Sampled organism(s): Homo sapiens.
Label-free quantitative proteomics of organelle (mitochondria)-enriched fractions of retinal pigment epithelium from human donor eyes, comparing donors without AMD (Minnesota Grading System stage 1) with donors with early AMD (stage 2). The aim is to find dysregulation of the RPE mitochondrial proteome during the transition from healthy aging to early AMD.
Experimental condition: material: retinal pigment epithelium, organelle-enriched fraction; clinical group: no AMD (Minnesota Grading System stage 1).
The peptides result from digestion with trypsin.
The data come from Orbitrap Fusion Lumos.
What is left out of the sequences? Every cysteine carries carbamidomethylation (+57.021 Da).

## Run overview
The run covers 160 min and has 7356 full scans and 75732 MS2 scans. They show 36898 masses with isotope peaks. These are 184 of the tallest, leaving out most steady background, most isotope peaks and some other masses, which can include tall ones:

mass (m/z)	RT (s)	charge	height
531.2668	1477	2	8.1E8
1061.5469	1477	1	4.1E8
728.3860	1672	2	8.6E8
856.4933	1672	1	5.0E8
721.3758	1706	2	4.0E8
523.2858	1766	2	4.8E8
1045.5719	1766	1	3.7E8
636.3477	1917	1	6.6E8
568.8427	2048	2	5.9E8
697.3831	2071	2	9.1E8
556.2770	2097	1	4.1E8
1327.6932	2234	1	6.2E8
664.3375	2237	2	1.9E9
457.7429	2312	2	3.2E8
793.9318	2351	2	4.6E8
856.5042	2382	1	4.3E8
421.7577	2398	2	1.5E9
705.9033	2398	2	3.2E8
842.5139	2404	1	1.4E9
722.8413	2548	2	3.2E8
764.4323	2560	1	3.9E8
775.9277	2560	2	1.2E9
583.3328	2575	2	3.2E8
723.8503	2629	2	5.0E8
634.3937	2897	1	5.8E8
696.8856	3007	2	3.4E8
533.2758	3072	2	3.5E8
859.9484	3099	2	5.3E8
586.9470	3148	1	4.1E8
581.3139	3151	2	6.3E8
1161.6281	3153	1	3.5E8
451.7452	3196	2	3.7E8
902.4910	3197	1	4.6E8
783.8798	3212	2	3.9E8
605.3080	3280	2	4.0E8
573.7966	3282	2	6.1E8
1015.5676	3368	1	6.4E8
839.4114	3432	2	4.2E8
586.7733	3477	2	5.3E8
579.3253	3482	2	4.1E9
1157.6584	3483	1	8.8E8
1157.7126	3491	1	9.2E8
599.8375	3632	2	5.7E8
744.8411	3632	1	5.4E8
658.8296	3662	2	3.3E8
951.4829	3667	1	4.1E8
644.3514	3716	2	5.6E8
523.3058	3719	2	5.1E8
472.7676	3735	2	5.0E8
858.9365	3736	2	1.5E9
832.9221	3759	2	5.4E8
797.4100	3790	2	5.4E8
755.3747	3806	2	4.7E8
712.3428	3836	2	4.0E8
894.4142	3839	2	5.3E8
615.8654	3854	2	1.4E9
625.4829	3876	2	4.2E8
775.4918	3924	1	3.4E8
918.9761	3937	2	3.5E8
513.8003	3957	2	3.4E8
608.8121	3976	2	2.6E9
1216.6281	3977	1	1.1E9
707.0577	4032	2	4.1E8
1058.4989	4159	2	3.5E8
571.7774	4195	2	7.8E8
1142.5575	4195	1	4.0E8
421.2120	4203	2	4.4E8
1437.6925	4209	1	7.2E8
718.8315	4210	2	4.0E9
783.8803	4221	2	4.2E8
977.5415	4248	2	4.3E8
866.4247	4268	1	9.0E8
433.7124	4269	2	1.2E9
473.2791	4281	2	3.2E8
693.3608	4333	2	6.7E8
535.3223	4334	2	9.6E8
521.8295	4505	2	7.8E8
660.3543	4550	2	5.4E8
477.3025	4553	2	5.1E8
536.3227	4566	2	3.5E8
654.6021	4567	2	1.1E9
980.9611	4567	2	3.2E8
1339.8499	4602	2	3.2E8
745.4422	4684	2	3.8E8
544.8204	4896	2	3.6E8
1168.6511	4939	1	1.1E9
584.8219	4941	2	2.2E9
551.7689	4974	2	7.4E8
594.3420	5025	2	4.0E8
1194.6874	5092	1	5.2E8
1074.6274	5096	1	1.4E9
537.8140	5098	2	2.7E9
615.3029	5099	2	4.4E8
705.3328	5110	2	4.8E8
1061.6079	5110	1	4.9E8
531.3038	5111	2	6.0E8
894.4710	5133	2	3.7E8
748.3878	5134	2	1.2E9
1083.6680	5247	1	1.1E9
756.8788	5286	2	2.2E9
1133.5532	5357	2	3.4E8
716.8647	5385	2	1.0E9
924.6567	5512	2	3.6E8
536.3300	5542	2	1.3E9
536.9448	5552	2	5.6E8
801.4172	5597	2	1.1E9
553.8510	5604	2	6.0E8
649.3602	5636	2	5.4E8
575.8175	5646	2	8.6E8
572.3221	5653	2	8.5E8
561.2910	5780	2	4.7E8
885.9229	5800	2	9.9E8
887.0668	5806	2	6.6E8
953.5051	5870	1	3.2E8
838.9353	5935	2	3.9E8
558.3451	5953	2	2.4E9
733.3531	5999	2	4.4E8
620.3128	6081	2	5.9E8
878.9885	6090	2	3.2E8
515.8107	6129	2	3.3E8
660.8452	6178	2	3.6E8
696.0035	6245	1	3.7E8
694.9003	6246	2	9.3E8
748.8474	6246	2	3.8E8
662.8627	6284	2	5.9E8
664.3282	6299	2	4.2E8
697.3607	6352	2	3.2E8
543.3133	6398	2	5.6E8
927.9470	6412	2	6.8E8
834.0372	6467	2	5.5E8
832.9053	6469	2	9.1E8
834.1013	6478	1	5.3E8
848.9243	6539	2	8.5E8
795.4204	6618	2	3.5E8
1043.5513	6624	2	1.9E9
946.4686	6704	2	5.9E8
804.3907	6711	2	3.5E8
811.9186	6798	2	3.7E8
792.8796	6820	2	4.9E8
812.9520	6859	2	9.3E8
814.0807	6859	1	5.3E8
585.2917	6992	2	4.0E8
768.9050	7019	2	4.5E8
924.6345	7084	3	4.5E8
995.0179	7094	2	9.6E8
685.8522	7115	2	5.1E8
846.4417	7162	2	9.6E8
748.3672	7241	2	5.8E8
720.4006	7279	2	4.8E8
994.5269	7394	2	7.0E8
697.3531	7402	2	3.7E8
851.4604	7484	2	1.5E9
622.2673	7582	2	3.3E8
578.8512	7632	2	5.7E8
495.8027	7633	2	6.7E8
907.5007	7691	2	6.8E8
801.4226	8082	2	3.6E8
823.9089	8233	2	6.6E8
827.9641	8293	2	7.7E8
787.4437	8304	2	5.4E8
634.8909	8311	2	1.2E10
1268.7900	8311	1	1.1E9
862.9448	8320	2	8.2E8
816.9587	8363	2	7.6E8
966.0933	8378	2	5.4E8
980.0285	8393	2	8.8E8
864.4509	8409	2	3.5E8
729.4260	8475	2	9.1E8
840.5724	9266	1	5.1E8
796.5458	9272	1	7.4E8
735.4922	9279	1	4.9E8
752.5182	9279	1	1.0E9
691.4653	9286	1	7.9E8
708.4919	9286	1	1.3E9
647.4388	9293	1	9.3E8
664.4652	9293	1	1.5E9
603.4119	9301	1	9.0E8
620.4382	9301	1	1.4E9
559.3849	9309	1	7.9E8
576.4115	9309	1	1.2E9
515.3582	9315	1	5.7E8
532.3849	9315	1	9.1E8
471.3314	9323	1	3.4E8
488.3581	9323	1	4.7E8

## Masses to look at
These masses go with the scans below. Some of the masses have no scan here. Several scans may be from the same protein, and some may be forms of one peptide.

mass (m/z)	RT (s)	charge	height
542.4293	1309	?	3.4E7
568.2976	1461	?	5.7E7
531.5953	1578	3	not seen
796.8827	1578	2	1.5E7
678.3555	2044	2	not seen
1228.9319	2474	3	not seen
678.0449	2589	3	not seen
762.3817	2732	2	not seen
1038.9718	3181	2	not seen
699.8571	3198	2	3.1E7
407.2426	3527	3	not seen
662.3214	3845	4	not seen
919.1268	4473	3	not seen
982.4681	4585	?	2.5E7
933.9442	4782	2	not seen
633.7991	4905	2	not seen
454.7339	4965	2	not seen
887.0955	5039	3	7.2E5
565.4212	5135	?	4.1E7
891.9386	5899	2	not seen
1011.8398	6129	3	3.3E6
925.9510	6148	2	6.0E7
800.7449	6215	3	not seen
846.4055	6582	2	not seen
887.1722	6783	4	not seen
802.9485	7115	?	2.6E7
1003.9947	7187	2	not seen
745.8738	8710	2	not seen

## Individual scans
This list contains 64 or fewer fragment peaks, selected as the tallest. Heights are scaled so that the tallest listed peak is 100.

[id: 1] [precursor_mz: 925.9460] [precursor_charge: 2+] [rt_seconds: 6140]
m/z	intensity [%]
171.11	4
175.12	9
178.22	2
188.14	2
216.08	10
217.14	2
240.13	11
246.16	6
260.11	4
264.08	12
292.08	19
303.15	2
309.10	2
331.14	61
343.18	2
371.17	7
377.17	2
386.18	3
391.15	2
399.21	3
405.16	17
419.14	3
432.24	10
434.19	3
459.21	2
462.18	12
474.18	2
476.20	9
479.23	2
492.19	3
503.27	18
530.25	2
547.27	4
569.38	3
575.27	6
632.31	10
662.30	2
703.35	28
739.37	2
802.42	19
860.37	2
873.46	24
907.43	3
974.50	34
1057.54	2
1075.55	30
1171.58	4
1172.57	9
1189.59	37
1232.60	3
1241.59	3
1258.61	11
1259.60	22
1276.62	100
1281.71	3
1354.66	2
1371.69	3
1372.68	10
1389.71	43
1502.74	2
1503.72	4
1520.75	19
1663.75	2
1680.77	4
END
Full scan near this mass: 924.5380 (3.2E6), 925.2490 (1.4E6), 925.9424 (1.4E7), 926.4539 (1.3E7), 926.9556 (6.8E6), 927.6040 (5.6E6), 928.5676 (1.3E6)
Top hit: AVCMLSNTTAVAEAWAR
Certainty: confident, 99%
Fragment assignments:
| m/z | ion |
|---|---|
| 1276.62 | y12 |
| 331.14 | b3 |
| 1389.71 | y13 |
| 1189.59 | y11 |
| 974.50 | y9 |
| 1075.55 | y10 |
| 703.35 | y6 |
| 873.46 | y8 |
| 1259.60 | y12-NH3 |
| 292.08 | int(CM) |
| 802.42 | y7 |
| 1520.75 | y14 |
| 503.27 | y4 |
| 405.16 | int(CML) |
| 462.18 | b4 |
| 264.08 | int(CM-CO) |
| 1258.61 | y12-H2O |
| 1372.68 | y13-NH3 |
| 632.31 | y5 |
| 432.24 | y3 |
| 175.12 | y1 |
| 1172.57 | y11-NH3 |
| 575.27 | b5 |
| 246.16 | y2 |
| 1503.72 | y14-NH3 |
| 171.11 | b2 |
| 260.11 | int(VC) |
| 1680.77 | y15 |
| 547.27 | a5 |
| 1171.58 | y11-H2O |
| 1371.69 | y13-H2O |
| 434.19 | a4 |
| 492.19 | int(CMLS) |
| 1057.54 | y10-H2O |
| 391.15 | int(VCM) |
| 303.15 | a3 |
| 1502.74 | y14-H2O |
| 1663.75 | y15-NH3 |
| 662.30 | b6 |

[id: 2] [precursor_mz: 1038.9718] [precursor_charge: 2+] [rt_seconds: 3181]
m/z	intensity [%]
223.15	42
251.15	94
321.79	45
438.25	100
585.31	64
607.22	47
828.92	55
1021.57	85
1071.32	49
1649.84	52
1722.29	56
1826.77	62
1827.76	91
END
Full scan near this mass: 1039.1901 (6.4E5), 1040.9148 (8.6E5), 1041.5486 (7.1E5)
Top hit: HIFMNNYHLCNEISER
Certainty: possible, 60%
Close rivals: none of these (possible, 40%)
Fragment assignments:
| m/z | ion |
|---|---|
| 251.15 | b2 |
| 1827.76 | y14 13C |
| 1826.77 | y14 |
| 223.15 | a2 |

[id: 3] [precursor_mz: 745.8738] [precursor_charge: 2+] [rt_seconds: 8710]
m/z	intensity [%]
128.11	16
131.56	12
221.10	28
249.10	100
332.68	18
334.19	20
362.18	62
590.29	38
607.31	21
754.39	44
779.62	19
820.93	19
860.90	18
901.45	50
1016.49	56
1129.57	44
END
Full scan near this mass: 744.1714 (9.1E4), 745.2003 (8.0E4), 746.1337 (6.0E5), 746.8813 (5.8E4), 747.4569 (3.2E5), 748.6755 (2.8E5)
Top hit: [Gln->pyro-Glu]-QHLLDFFDIFGR
Certainty: confident, 99%
Fragment assignments:
| m/z | ion |
|---|---|
| 249.10 | b2 |
| 362.18 | b3 |
| 1016.49 | y8 |
| 901.45 | y7 |
| 754.39 | y6 |
| 1129.57 | y9 |
| 590.29 | b5 |
| 221.10 | a2 |
| 607.31 | y5 |
| 334.19 | a3 |

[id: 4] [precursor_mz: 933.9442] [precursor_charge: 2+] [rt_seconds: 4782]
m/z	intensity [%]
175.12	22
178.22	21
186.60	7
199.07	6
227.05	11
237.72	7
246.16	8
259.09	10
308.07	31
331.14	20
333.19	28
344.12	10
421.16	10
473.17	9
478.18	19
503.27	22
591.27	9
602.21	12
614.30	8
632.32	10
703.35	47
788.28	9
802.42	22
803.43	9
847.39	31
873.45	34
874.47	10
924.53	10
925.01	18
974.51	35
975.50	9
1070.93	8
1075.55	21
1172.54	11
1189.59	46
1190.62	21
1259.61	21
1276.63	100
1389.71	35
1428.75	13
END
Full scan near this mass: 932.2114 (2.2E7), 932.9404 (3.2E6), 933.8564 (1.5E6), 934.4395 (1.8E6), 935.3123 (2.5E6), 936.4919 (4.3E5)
Compared with scan 1, this peptide measures about 16.00 Da heavier. Recurring here: that scan's y6, y7, y8, y9, y10, y11, y12 and y13. Shifted by that mass: that scan's b4 to 478.18, b5 to 591.27.
Top hit: AVCM[Oxidation]LSNTTAVAEAWAR
Certainty: confident, 99%
Fragment assignments:
| m/z | ion |
|---|---|
| 1276.63 | y12 |
| 703.35 | y6 |
| 1189.59 | y11 |
| 974.51 | y9 |
| 1389.71 | y13 |
| 873.45 | y8 |
| 308.07 | int(CM[Oxidation]) |
| 503.27 | y4 |
| 175.12 | y1 |
| 802.42 | y7 |
| 1259.61 | y12-NH3 |
| 1075.55 | y10 |
| 331.14 | b3 |
| 478.18 | b4 |
| 421.16 | int(CM[Oxidation]L) |
| 632.32 | y5 |
| 591.27 | b5 |
| 614.30 | y5-H2O |
| 246.16 | y2 |

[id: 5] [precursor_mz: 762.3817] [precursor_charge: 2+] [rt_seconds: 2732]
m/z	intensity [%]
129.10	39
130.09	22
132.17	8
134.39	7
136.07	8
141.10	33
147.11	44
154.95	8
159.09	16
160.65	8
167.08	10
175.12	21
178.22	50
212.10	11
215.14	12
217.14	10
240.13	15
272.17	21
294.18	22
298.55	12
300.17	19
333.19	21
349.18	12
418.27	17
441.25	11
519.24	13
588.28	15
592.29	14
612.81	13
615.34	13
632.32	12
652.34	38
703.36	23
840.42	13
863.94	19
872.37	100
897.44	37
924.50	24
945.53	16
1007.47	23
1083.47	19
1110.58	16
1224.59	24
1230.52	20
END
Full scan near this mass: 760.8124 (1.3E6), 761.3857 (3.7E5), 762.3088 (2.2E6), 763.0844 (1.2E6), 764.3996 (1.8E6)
Top hit: LWNNVGHALENEK
Certainty: confident, 99%
Fragment assignments:
| m/z | ion |
|---|---|
| 147.11 | y1 |
| 129.10 | y1-H2O |
| 897.44 | y8 |
| 1224.59 | y11 |
| 703.36 | y6 |
| 130.09 | y1-NH3 |
| 272.17 | a2 |
| 300.17 | b2 |
| 159.09 | immonium W |
| 840.42 | y7 |
| 519.24 | y4 |
| 612.81 | y11^2 |
| 632.32 | y5 |

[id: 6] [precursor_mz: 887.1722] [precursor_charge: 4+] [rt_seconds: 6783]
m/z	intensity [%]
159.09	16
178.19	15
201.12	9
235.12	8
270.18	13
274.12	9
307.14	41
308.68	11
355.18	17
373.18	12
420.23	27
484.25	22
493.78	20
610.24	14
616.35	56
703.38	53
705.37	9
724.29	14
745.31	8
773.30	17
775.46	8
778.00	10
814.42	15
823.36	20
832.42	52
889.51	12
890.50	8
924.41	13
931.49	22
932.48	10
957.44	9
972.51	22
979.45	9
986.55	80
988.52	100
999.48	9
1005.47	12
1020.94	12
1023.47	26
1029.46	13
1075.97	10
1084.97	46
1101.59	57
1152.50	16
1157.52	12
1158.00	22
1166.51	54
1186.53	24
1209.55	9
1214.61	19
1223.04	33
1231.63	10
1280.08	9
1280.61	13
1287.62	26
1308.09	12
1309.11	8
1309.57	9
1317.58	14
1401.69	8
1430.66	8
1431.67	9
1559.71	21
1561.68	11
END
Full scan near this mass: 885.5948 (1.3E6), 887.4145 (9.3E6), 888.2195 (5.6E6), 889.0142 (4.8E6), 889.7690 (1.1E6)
Top hit: ESDSPHAVTVYMLEPHSCQYILGVESPVICK
Certainty: confident, 99%
Fragment assignments:
| m/z | ion |
|---|---|
| 988.52 | y9 |
| 1101.59 | y10 |
| 616.35 | y5 |
| 1166.51 | b20^2 |
| 703.38 | y6 |
| 832.42 | y7 |
| 1084.97 | b19^2 |
| 307.14 | y2 |
| 1223.04 | b21^2 |
| 420.23 | y3 |
| 1023.47 | b10 |
| 1186.53 | b11 |
| 931.49 | y8 |
| 1559.71 | b14 |
| 823.36 | b8 |
| 773.30 | int(PHSCQY) |
| 814.42 | y7-H2O |
| 724.29 | b7 |
| 1317.58 | b12 |
| 610.24 | int(PHSCQ) |
| 924.41 | b9 |
| 270.18 | int(LGV) |
| 1005.47 | b10-H2O |
| 1308.09 | b23^2 |
| 1020.94 | b18^2 |
| 308.68 | y5^2 |
| 778.00 | b20^3 |
| 1075.97 | b19-H2O^2 |
| 1431.67 | b13 13C |
| 274.12 | int(IC) |
| 201.12 | int(VT) |
| 1430.66 | b13 |
| 235.12 | int(PH) |

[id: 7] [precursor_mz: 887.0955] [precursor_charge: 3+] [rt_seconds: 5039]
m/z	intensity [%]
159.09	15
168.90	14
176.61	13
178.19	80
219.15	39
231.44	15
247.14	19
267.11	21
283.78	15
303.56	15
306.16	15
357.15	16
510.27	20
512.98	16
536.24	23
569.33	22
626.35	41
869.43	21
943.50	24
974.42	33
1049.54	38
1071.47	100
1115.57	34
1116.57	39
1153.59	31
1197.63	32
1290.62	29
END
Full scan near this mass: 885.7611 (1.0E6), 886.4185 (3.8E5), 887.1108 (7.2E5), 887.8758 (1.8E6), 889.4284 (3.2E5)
Top hit: FVLSGNLHGGSVVASYPFDDSPEHK
Certainty: possible, 60%
Close rivals: none of these (possible, 40%)
Fragment assignments:
| m/z | ion |
|---|---|
| 1071.47 | y9 |
| 219.15 | a2 |
| 974.42 | y8 |
| 536.24 | y9^2 |
| 510.27 | y4 |
| 247.14 | b2 |

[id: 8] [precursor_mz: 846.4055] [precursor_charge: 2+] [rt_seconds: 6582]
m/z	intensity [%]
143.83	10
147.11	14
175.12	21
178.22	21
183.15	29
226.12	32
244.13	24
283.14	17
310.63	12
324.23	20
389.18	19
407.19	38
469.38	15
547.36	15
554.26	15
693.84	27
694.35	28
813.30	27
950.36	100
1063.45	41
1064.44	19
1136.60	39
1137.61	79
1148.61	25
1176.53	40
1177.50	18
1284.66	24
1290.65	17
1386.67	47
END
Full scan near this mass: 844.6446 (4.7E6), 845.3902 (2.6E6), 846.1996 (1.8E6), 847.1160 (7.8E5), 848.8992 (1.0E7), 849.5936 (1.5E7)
Top hit: ASFPILLHMMCSER
Certainty: probable, 90%
Fragment assignments:
| m/z | ion |
|---|---|
| 950.36 | y7 |
| 1386.67 | y11 |
| 1063.45 | y8 |
| 1176.53 | y9 |
| 693.84 | y11^2 |
| 813.30 | y6 |
| 175.12 | y1 |
| 324.23 | int(PIL) |

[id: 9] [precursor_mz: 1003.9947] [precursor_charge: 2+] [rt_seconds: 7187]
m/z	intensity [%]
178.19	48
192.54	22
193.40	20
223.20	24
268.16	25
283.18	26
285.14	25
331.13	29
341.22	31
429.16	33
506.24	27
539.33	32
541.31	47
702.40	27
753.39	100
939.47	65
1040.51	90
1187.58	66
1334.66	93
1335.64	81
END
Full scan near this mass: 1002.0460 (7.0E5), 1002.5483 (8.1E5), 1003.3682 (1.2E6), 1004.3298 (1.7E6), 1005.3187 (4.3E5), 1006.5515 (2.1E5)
Top hit: LDETTLFFTWPDGHVTK
Certainty: probable, 90%
Fragment assignments:
| m/z | ion |
|---|---|
| 753.39 | y7 |
| 1334.66 | y11 |
| 1040.51 | y9 |
| 1187.58 | y10 |
| 939.47 | y8 |
| 541.31 | y5 |
| 506.24 | int(PDGHV) |

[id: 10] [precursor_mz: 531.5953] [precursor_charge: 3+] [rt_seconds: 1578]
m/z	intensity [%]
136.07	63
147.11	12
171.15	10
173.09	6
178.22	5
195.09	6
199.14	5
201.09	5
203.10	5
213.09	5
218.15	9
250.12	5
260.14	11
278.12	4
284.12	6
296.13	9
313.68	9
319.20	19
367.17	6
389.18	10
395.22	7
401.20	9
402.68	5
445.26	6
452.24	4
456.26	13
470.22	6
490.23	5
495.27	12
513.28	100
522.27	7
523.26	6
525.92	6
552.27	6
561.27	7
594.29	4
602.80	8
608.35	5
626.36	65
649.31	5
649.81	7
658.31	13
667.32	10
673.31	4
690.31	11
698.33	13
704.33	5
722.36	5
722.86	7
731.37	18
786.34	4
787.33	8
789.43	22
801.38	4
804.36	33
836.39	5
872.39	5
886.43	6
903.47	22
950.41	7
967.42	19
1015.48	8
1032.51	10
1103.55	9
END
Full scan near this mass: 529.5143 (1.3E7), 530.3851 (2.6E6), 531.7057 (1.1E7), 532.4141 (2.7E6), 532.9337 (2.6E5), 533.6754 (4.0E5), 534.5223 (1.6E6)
Top hit: MKETAENYLGHTAK
Certainty: confident, 99%
Fragment assignments:
| m/z | ion |
|---|---|
| 513.28 | y5 |
| 626.36 | y6 |
| 136.07 | immonium Y |
| 804.36 | b7 |
| 789.43 | y7 |
| 903.47 | y8 |
| 319.20 | y3 |
| 967.42 | b8 |
| 731.37 | y13^2 |
| 658.31 | y12-H2O^2 |
| 456.26 | y4 |
| 495.27 | y5-H2O |
| 147.11 | y1 |
| 690.31 | b6 |
| 260.14 | b2 |
| 667.32 | y12^2 |
| 1032.51 | y9 |
| 389.18 | b3 |
| 1103.55 | y10 |
| 218.15 | y2 |
| 313.68 | y6^2 |
| 296.13 | int(GHT) |
| 787.33 | b7-NH3 |
| 602.80 | y11^2 |
| 1015.48 | y9-NH3 |
| 561.27 | b5 |
| 722.86 | y13-NH3^2 |
| 395.22 | y7^2 |
| 367.17 | int(GHTA) |
| 552.27 | y10^2 |
| 173.09 | int(TA) |
| 886.43 | y8-NH3 |
| 195.09 | int(GH) |
| 525.92 | p-NH3^3 |
| 608.35 | y6-H2O |
| 201.09 | int(AE) |
| 722.36 | y13-H2O^2 |
| 402.68 | b7^2 |
| 490.23 | b4 |
| 594.29 | y11-NH3^2 |
| 786.34 | b7-H2O |
| 452.24 | y8^2 |

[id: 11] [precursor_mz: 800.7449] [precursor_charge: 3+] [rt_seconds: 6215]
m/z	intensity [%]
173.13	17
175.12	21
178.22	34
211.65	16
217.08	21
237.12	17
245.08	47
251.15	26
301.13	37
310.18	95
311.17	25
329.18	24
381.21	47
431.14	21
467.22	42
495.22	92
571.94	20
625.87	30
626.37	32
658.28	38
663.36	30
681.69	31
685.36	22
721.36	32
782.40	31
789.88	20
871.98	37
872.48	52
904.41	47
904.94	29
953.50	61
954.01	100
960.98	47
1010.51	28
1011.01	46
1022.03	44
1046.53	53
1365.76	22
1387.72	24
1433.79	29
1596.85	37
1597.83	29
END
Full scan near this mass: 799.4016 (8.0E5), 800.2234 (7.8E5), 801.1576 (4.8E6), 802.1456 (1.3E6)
Top hit: DELHYTYLDTFGRPVIVAYK
Certainty: probable, 90%
Fragment assignments:
| m/z | ion |
|---|---|
| 954.01 | y16^2 13C |
| 310.18 | y2 |
| 495.22 | b4 |
| 953.50 | y16^2 |
| 872.48 | y15^2 13C |
| 960.98 | b16^2 |
| 381.21 | y3 |
| 245.08 | b2 |
| 1011.01 | b17^2 13C |
| 1022.03 | y17^2 |
| 467.22 | a4 |
| 658.28 | b5 |
| 871.98 | y15^2 |
| 626.37 | y11^2 13C |
| 681.69 | y17^3 |
| 625.87 | y11^2 |
| 1010.51 | b17^2 |
| 1365.76 | y12 |
| 217.08 | a2 |

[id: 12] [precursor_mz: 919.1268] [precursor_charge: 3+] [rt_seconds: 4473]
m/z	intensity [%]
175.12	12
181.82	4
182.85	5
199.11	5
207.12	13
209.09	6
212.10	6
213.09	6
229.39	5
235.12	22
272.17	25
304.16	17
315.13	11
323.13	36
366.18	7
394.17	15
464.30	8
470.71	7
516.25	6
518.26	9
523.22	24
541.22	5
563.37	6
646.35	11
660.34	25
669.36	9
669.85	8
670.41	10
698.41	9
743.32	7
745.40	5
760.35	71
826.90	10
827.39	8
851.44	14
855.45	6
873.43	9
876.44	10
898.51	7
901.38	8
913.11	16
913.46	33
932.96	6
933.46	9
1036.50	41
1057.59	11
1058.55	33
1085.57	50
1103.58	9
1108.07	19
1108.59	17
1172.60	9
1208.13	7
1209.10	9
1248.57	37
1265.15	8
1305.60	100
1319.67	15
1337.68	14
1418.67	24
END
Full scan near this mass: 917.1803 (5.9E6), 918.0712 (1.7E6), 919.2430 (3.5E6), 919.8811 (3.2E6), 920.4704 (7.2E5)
Top hit: EPNAEVPRPIPHIGPDYIPTEEER
Certainty: confident, 99%
Fragment assignments:
| m/z | ion |
|---|---|
| 1305.60 | y11 |
| 760.35 | y6 |
| 1085.57 | b10-H2O |
| 1036.50 | y8 |
| 1248.57 | y10 |
| 323.13 | b3-H2O |
| 913.46 | p-NH3^3 |
| 1058.55 | y18^2 |
| 660.34 | b12-H2O^2 |
| 1418.67 | y12 |
| 523.22 | b5-H2O |
| 235.12 | int(PH) |
| 1108.07 | y19^2 |
| 304.16 | y2 |
| 913.11 | p-H2O^3 |
| 394.17 | b4-H2O |
| 1319.67 | b12-H2O |
| 851.44 | b16-H2O^2 |
| 1337.68 | b12 |
| 207.12 | int(PH-CO) |
| 175.12 | y1 |
| 315.13 | int(NAE) |
| 826.90 | y14^2 |
| 1103.58 | b10 |
| 1172.60 | y20^2 |
| 873.43 | y7 |
| 933.46 | b17-NH3^2 |
| 698.41 | int(PRPIPH) |
| 669.36 | b12^2 |
| 1265.15 | y22^2 |
| 464.30 | int(PRPI) |
| 1208.13 | y21^2 |
| 743.32 | y6-NH3 |
| 209.09 | b2-H2O |
| 932.96 | b17-H2O^2 |
| 212.10 | int(PN) |
| 213.09 | int(PD) |
| 745.40 | b14-H2O^2 |
| 541.22 | b5 |
| 199.11 | a2 |

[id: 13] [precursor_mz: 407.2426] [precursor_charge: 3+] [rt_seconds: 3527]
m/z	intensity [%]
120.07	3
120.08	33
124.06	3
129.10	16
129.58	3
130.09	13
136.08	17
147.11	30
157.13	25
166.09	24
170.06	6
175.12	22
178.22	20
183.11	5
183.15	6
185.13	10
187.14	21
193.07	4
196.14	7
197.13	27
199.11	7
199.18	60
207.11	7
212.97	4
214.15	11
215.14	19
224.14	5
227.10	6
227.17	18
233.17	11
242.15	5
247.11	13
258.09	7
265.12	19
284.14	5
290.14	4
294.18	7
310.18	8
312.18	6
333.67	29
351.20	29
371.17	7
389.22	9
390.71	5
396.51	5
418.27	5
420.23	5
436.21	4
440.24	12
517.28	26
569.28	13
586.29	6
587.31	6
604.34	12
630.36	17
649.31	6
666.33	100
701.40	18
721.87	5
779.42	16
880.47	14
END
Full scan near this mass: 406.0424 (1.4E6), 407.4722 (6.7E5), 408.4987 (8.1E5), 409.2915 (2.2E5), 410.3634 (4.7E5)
Top hit: ILLTLPEQHR
Certainty: confident, 99%
Fragment assignments:
| m/z | ion |
|---|---|
| 666.33 | y5 |
| 199.18 | a2 |
| 333.67 | y5^2 |
| 175.12 | y1 |
| 227.17 | b2 |
| 779.42 | y6 |
| 880.47 | y7 |
| 569.28 | y4 |
| 440.24 | y3 |
| 649.31 | y5-NH3 |
| 312.18 | y2 |

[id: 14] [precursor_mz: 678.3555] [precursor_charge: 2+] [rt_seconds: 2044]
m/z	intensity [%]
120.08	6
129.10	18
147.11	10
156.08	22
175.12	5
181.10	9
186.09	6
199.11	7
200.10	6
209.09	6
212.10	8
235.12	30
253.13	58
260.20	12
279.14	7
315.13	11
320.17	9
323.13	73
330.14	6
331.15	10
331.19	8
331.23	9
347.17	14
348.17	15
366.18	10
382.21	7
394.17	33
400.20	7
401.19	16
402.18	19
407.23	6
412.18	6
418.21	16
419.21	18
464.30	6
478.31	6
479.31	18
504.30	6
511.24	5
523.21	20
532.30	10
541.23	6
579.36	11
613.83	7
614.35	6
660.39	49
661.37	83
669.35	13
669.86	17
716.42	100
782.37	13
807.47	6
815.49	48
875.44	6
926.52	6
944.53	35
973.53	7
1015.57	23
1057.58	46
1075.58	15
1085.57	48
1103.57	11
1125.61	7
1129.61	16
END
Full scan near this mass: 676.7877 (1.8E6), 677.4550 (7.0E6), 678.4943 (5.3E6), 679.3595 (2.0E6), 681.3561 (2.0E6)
Top hit: EPNAEVPRPIPH
Certainty: confident, 99%
Fragment assignments:
| m/z | ion |
|---|---|
| 716.42 | y6 |
| 323.13 | b3-H2O |
| 253.13 | y2 |
| 815.49 | y7 |
| 1085.57 | b10-H2O |
| 944.53 | y8 |
| 394.17 | b4-H2O |
| 235.12 | y2-H2O |
| 1015.57 | y9 |
| 156.08 | y1 |
| 523.21 | b5-H2O |
| 669.86 | p-H2O^2 13C |
| 1129.61 | y10 |
| 1075.58 | a10 |
| 669.35 | p-H2O^2 |
| 315.13 | int(NAE) |
| 1103.57 | b10 |
| 212.10 | int(PN) |
| 199.11 | a2 |
| 613.83 | y11^2 |
| 875.44 | b8-H2O |
| 464.30 | int(PRPI) |
| 926.52 | y8-H2O |
| 186.09 | int(NA) |
| 541.23 | b5 |
| 412.18 | b4 |
| 209.09 | b2-H2O |

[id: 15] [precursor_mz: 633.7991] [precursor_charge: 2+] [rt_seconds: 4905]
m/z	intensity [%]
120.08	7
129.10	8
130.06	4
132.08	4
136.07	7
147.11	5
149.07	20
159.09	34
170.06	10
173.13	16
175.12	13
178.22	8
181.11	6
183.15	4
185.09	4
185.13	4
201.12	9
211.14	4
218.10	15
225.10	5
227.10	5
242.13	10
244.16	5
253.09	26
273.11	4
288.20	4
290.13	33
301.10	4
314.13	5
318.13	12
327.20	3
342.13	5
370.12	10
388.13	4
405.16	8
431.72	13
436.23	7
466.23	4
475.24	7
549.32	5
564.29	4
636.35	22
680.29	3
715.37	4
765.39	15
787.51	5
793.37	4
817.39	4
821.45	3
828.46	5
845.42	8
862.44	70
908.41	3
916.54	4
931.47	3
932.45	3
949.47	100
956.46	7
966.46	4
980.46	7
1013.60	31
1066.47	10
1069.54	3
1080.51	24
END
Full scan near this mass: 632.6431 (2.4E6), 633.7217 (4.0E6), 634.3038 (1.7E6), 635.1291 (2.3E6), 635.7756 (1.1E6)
Top hit: WMSPESINFR
Certainty: confident, 99%
Fragment assignments:
| m/z | ion |
|---|---|
| 949.47 | y8 |
| 862.44 | y7 |
| 159.09 | immonium W |
| 290.13 | a2 |
| 1080.51 | y9 |
| 636.35 | y5 |
| 173.13 | int(SI-CO) |
| 765.39 | y6 |
| 431.72 | y7^2 |
| 175.12 | y1 |
| 318.13 | b2 |
| 201.12 | int(SI) |
| 405.16 | b3 |
| 120.08 | immonium F |
| 436.23 | y3 |
| 475.24 | y8^2 |
| 227.10 | int(PE) |
| 314.13 | int(SPE) |
| 549.32 | y4 |
| 466.23 | y8-H2O^2 |
| 185.09 | int(SP) |
| 932.45 | y8-NH3 |
| 931.47 | y8-H2O |

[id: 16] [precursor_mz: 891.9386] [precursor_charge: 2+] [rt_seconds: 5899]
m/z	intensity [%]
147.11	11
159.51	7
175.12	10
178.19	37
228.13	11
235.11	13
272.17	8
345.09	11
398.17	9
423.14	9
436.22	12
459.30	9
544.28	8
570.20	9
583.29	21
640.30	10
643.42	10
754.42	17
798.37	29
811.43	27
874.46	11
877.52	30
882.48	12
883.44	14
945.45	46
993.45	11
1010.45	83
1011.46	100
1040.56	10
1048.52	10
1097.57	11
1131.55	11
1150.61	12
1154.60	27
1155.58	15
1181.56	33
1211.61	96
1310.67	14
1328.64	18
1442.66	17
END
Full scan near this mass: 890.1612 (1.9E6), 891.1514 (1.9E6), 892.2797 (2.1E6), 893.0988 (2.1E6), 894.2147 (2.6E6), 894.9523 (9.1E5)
Top hit: PSSGSGVGGGGTAGPGTGGLPR
Certainty: probable, 90%
Fragment assignments:
| m/z | ion |
|---|---|
| 1011.46 | b14-H2O |
| 1211.61 | y15 |
| 811.43 | y9 |
| 1154.60 | y14 |
| 754.42 | y8 |
| 1310.67 | y16 |
| 883.44 | p-NH3^2 |
| 882.48 | y10 |
| 1097.57 | y13 |
| 228.13 | int(GGL) |
| 1040.56 | y12 |
| 175.12 | y1 |
| 398.17 | b5-H2O |
| 272.17 | y2 |

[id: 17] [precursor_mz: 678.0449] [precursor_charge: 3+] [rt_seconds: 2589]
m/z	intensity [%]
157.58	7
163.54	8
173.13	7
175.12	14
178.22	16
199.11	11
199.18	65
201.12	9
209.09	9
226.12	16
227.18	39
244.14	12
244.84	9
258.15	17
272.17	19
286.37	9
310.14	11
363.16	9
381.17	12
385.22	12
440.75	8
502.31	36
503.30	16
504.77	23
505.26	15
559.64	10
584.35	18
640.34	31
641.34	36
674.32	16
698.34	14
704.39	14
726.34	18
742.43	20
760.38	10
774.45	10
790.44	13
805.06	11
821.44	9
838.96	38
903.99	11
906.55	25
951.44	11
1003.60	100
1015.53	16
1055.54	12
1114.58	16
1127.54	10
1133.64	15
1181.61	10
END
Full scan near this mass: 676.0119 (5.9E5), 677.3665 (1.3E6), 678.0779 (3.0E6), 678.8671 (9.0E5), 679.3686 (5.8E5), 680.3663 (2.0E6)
Top hit: ILEPTAFQEPPPKPSRPK
Certainty: probable, 90%
Fragment assignments:
| m/z | ion |
|---|---|
| 1003.60 | y9 |
| 199.18 | a2 |
| 227.18 | b2 |
| 838.96 | y15^2 |
| 502.31 | y9^2 |
| 906.55 | y8 |
| 584.35 | y5 |
| 674.32 | int(PTAFQE) |
| 704.39 | y12^2 |
| 790.44 | y14^2 |
| 559.64 | y15^3 |

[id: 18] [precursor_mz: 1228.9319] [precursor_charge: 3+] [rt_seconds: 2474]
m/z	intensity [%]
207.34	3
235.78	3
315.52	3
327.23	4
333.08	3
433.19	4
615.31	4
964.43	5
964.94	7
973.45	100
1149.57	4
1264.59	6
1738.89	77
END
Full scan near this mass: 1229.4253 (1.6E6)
Top hit: IHHELNQFCSAHTLQEVYIELFDQIDENLK selected as M+1
Certainty: possible, 60%
Close rivals: none of these (possible, 40%)
Fragment assignments:
| m/z | ion |
|---|---|
| 973.45 | b16^2 |
| 1738.89 | y14 |
| 964.94 | b16-NH3^2 |
| 964.43 | b16-H2O^2 |

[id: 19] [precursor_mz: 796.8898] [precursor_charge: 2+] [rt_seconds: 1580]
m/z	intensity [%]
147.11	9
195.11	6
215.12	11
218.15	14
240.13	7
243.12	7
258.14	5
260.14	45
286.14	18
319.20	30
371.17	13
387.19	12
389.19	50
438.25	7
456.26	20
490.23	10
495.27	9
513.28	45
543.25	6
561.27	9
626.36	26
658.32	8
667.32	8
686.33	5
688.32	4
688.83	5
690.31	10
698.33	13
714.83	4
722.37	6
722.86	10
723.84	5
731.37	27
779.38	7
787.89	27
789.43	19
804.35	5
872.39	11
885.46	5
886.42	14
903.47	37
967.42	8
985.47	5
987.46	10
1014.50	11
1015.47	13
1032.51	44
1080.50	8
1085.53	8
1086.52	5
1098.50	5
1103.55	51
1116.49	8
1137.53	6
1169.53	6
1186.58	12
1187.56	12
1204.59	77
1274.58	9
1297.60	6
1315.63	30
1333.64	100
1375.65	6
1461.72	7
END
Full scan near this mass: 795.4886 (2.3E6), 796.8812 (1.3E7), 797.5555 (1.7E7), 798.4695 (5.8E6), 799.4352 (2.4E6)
The same neutral mass as scan 10, at another charge and at about the same time. Recurring here: that scan's y5, y6, y7, y8, y9, y10, y12^2 and y13^2.
Top hit: MKETAENYLGHTAK
Certainty: confident, 99%
Fragment assignments:
| m/z | ion |
|---|---|
| 1333.64 | y12 |
| 1204.59 | y11 |
| 1103.55 | y10 |
| 389.19 | b3 |
| 260.14 | b2 |
| 513.28 | y5 |
| 1032.51 | y9 |
| 903.47 | y8 |
| 1315.63 | y12-H2O |
| 319.20 | y3 |
| 731.37 | y13^2 |
| 787.89 | p-H2O^2 |
| 626.36 | y6 |
| 456.26 | y4 |
| 789.43 | y7 |
| 218.15 | y2 |
| 371.17 | b3-H2O |
| 1186.58 | y11-H2O |
| 1187.56 | y11-NH3 |
| 1014.50 | y9-H2O |
| 722.86 | y13-NH3^2 |
| 690.31 | b6 |
| 490.23 | b4 |
| 147.11 | y1 |
| 561.27 | b5 |
| 495.27 | y5-H2O |
| 1274.58 | b11 |
| 1085.53 | y10-H2O |
| 658.32 | y12-H2O^2 |
| 667.32 | y12^2 |
| 1080.50 | b9 |
| 967.42 | b8 |
| 240.13 | int(KE-H2O) |
| 243.12 | b2-NH3 |
| 438.25 | y4-H2O |
| 722.37 | y13-H2O^2 |
| 543.25 | b5-H2O |
| 1137.53 | b10 |
| 258.14 | int(KE) |
| 804.35 | b7 |
| 885.46 | y8-H2O |
| 723.84 | b13^2 |
| 1086.52 | y10-NH3 |
| 688.83 | b12^2 13C |
| 688.32 | b12^2 |
| 714.83 | b13-H2O^2 |

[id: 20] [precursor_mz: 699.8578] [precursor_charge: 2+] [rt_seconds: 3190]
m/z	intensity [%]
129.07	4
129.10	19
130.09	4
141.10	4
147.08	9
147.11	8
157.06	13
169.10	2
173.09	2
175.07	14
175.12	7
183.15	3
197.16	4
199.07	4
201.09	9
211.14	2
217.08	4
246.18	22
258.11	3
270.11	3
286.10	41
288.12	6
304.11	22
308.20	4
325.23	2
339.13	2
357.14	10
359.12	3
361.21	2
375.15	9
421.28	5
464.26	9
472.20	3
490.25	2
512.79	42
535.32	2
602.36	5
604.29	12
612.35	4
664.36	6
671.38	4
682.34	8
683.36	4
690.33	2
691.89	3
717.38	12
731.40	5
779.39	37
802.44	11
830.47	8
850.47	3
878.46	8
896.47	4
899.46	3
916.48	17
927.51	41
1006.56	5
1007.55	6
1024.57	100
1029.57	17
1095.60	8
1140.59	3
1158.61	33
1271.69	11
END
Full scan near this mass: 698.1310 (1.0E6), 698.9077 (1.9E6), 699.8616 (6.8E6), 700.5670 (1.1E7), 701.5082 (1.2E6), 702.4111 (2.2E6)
Top hit: SSEAPPLINEDVK
Certainty: confident, 99%
Fragment assignments:
| m/z | ion |
|---|---|
| 1024.57 | y9 |
| 512.79 | y9^2 |
| 927.51 | y8 |
| 286.10 | b3-H2O |
| 246.18 | y2 |
| 304.11 | b3 |
| 129.10 | y1-H2O |
| 175.07 | b2 |
| 157.06 | b2-H2O |
| 604.29 | y5 |
| 717.38 | y6 |
| 357.14 | b4-H2O |
| 464.26 | y8^2 |
| 147.08 | a2 |
| 375.15 | b4 |
| 201.09 | int(EA) |
| 1095.60 | y10 |
| 147.11 | y1 |
| 682.34 | b7 |
| 830.47 | y7 |
| 1007.55 | y9-NH3 |
| 288.12 | int(SEA) |
| 421.28 | int(PPLI) |
| 1006.56 | y9-H2O |
| 308.20 | int(PPL) |
| 199.07 | int(SE-H2O) |
| 141.10 | int(AP-CO) |
| 130.09 | y1-NH3 |
| 217.08 | int(SE) |
| 472.20 | b5 |
| 359.12 | int(NED) |
| 270.11 | int(SEA-H2O) |
| 183.15 | int(PL-CO) |
| 361.21 | y3 |
| 490.25 | y4 |
| 535.32 | int(PPLIN) |
| 211.14 | int(PL) |
| 169.10 | int(AP) |
| 173.09 | int(EA-CO) |

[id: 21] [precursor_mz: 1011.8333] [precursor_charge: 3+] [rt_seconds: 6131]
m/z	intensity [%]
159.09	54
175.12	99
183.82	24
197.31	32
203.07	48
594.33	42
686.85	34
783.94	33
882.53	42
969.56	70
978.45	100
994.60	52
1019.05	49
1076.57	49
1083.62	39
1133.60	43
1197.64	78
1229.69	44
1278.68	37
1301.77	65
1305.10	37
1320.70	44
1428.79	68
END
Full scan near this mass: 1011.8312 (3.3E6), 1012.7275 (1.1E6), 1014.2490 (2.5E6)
Top hit: SDSSTYELDTIQQHQAFLSSLHASVLR
Certainty: probable, 90%
Fragment assignments:
| m/z | ion |
|---|---|
| 175.12 | y1 |
| 969.56 | y9 |
| 1428.79 | y13 |
| 203.07 | b2 |
| 1229.69 | y11 |
| 882.53 | y8 |
| 1278.68 | y22^2 |

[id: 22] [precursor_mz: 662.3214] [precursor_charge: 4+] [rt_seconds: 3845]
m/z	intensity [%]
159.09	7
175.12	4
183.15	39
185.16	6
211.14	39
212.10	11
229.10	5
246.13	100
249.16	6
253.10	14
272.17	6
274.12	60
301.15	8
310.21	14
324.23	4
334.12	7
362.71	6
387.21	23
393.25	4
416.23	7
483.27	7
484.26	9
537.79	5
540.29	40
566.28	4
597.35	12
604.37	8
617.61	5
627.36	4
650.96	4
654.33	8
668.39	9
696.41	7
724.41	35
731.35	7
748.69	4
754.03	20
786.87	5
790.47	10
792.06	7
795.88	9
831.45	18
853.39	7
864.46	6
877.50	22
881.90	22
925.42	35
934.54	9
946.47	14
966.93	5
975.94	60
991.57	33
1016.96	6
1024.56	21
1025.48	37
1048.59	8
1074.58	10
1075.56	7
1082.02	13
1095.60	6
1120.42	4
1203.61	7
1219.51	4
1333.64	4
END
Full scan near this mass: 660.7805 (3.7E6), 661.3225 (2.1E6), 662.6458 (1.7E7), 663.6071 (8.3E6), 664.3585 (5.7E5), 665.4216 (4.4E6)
Top hit: CILPLVTSGDEEEEKDYKGPNPR
Certainty: confident, 99%
Fragment assignments:
| m/z | ion |
|---|---|
| 246.13 | a2 |
| 975.94 | y17^2 |
| 274.12 | b2 |
| 540.29 | y5 |
| 183.15 | int(LP-CO) |
| 211.14 | int(LP) |
| 1025.48 | y18^2 |
| 925.42 | y16^2 |
| 387.21 | b3 |
| 881.90 | y15^2 |
| 754.03 | y20^3 |
| 831.45 | y7 |
| 310.21 | int(PLV) |
| 946.47 | y8 |
| 1082.02 | y19^2 |
| 597.35 | b5 |
| 212.10 | int(PN) |
| 1074.58 | y9 |
| 484.26 | b4 |
| 795.88 | y13^2 |
| 668.39 | y6 |
| 731.35 | y12^2 |
| 483.27 | y4 |
| 416.23 | y7^2 |
| 1203.61 | y10 |
| 696.41 | b6 |
| 853.39 | y14^2 |
| 1016.96 | y18-NH3^2 |
| 272.17 | y2 |
| 786.87 | y13-H2O^2 |
| 537.79 | y9^2 |
| 966.93 | y17-H2O^2 |
| 175.12 | y1 |
| 324.23 | int(ILP) |
| 650.96 | y17^3 |
Probable second peptide in the scan: ASAAFSSVGSVITK, charge 2, m/z 662.86; its peaks: b4 301.15, y6 604.37, y8 790.47, y9 877.50, y10 1024.56

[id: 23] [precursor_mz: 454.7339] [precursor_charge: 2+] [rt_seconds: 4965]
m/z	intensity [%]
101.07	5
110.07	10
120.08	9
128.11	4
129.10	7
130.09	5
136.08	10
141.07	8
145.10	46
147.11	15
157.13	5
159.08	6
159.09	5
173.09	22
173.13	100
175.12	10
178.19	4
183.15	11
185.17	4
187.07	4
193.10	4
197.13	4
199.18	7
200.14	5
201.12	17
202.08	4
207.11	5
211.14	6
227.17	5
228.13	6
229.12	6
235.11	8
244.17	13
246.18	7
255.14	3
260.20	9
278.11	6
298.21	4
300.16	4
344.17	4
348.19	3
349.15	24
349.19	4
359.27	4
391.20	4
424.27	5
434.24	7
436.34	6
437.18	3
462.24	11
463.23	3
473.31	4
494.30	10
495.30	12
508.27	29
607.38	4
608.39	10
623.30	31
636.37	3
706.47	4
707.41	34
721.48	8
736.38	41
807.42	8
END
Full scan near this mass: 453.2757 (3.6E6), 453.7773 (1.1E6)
Top hit: TALDFWR
Certainty: confident, 99%
Fragment assignments:
| m/z | ion |
|---|---|
| 145.10 | a2 |
| 736.38 | y5 |
| 623.30 | y4 |
| 508.27 | y3 |
| 173.09 | b2 |
| 175.12 | y1 |
| 120.08 | immonium F |
| 807.42 | y6 |
| 159.09 | immonium W |
| 344.17 | y2-NH3 |
| 300.16 | int(ALD) |

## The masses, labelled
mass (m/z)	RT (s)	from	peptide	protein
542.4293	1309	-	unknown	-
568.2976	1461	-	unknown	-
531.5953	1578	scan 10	MKETAENYLGHTAK	HSPA9
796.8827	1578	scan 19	MKETAENYLGHTAK	HSPA9
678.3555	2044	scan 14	EPNAEVPRPIPH	OCIAD1
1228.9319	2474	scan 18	IHHELNQFCSAHTLQEVYIELFDQIDENLK selected as M+1 (uncertain)	ERLIN1, if the peptide is right
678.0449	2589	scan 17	ILEPTAFQEPPPKPSRPK	PTK2B
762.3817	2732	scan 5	LWNNVGHALENEK	TMTC3
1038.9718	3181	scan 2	HIFMNNYHLCNEISER (uncertain)	ITPR2, if the peptide is right
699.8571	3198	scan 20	SSEAPPLINEDVK	RPN1
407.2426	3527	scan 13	ILLTLPEQHR	ZFYVE26
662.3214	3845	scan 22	CILPLVTSGDEEEEKDYKGPNPR	ERLEC1
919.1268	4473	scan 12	EPNAEVPRPIPHIGPDYIPTEEER	OCIAD1
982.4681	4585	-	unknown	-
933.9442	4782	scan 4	AVCM[Oxidation]LSNTTAVAEAWAR	TUBA1C
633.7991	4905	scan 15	WMSPESINFR	PTK2B
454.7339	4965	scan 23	TALDFWR	TOR1B
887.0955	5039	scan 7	FVLSGNLHGGSVVASYPFDDSPEHK (uncertain)	CPD, if the peptide is right
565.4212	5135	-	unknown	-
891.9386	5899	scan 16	PSSGSGVGGGGTAGPGTGGLPR	TOMM70
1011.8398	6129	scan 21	SDSSTYELDTIQQHQAFLSSLHASVLR	PITPNM2
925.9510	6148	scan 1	AVCMLSNTTAVAEAWAR	TUBA1C
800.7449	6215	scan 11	DELHYTYLDTFGRPVIVAYK	RPN1
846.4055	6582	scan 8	ASFPILLHMMCSER	ITPR2
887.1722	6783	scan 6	ESDSPHAVTVYMLEPHSCQYILGVESPVICK	ERLEC1
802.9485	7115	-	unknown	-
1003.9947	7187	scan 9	LDETTLFFTWPDGHVTK	TMLHE
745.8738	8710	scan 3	[Gln->pyro-Glu]-QHLLDFFDIFGR	TSC1

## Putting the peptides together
- Scans 6 and 22: 2 peptides of Endoplasmic reticulum lectin 1 (ERLEC1, Q96DZ1). These scans cover residues 79-101 and 438-468 of its 483 residues.
- Scans 11 and 20: 2 peptides of Dolichyl-diphosphooligosaccharide--protein glycosyltransferase subunit 1 (RPN1, P04843). These scans cover residues 25-37 and 394-413 of its 607 residues.
- Scans 12 and 14: 2 peptides of OCIA domain-containing protein 1 (OCIAD1, Q9NX40). These scans cover residues 9-32 of its 245 residues.
- Scans 15 and 17: 2 peptides of Protein-tyrosine kinase 2-beta (PTK2B, Q14289). These scans cover residues 591-600 and 704-721 of its 1009 residues.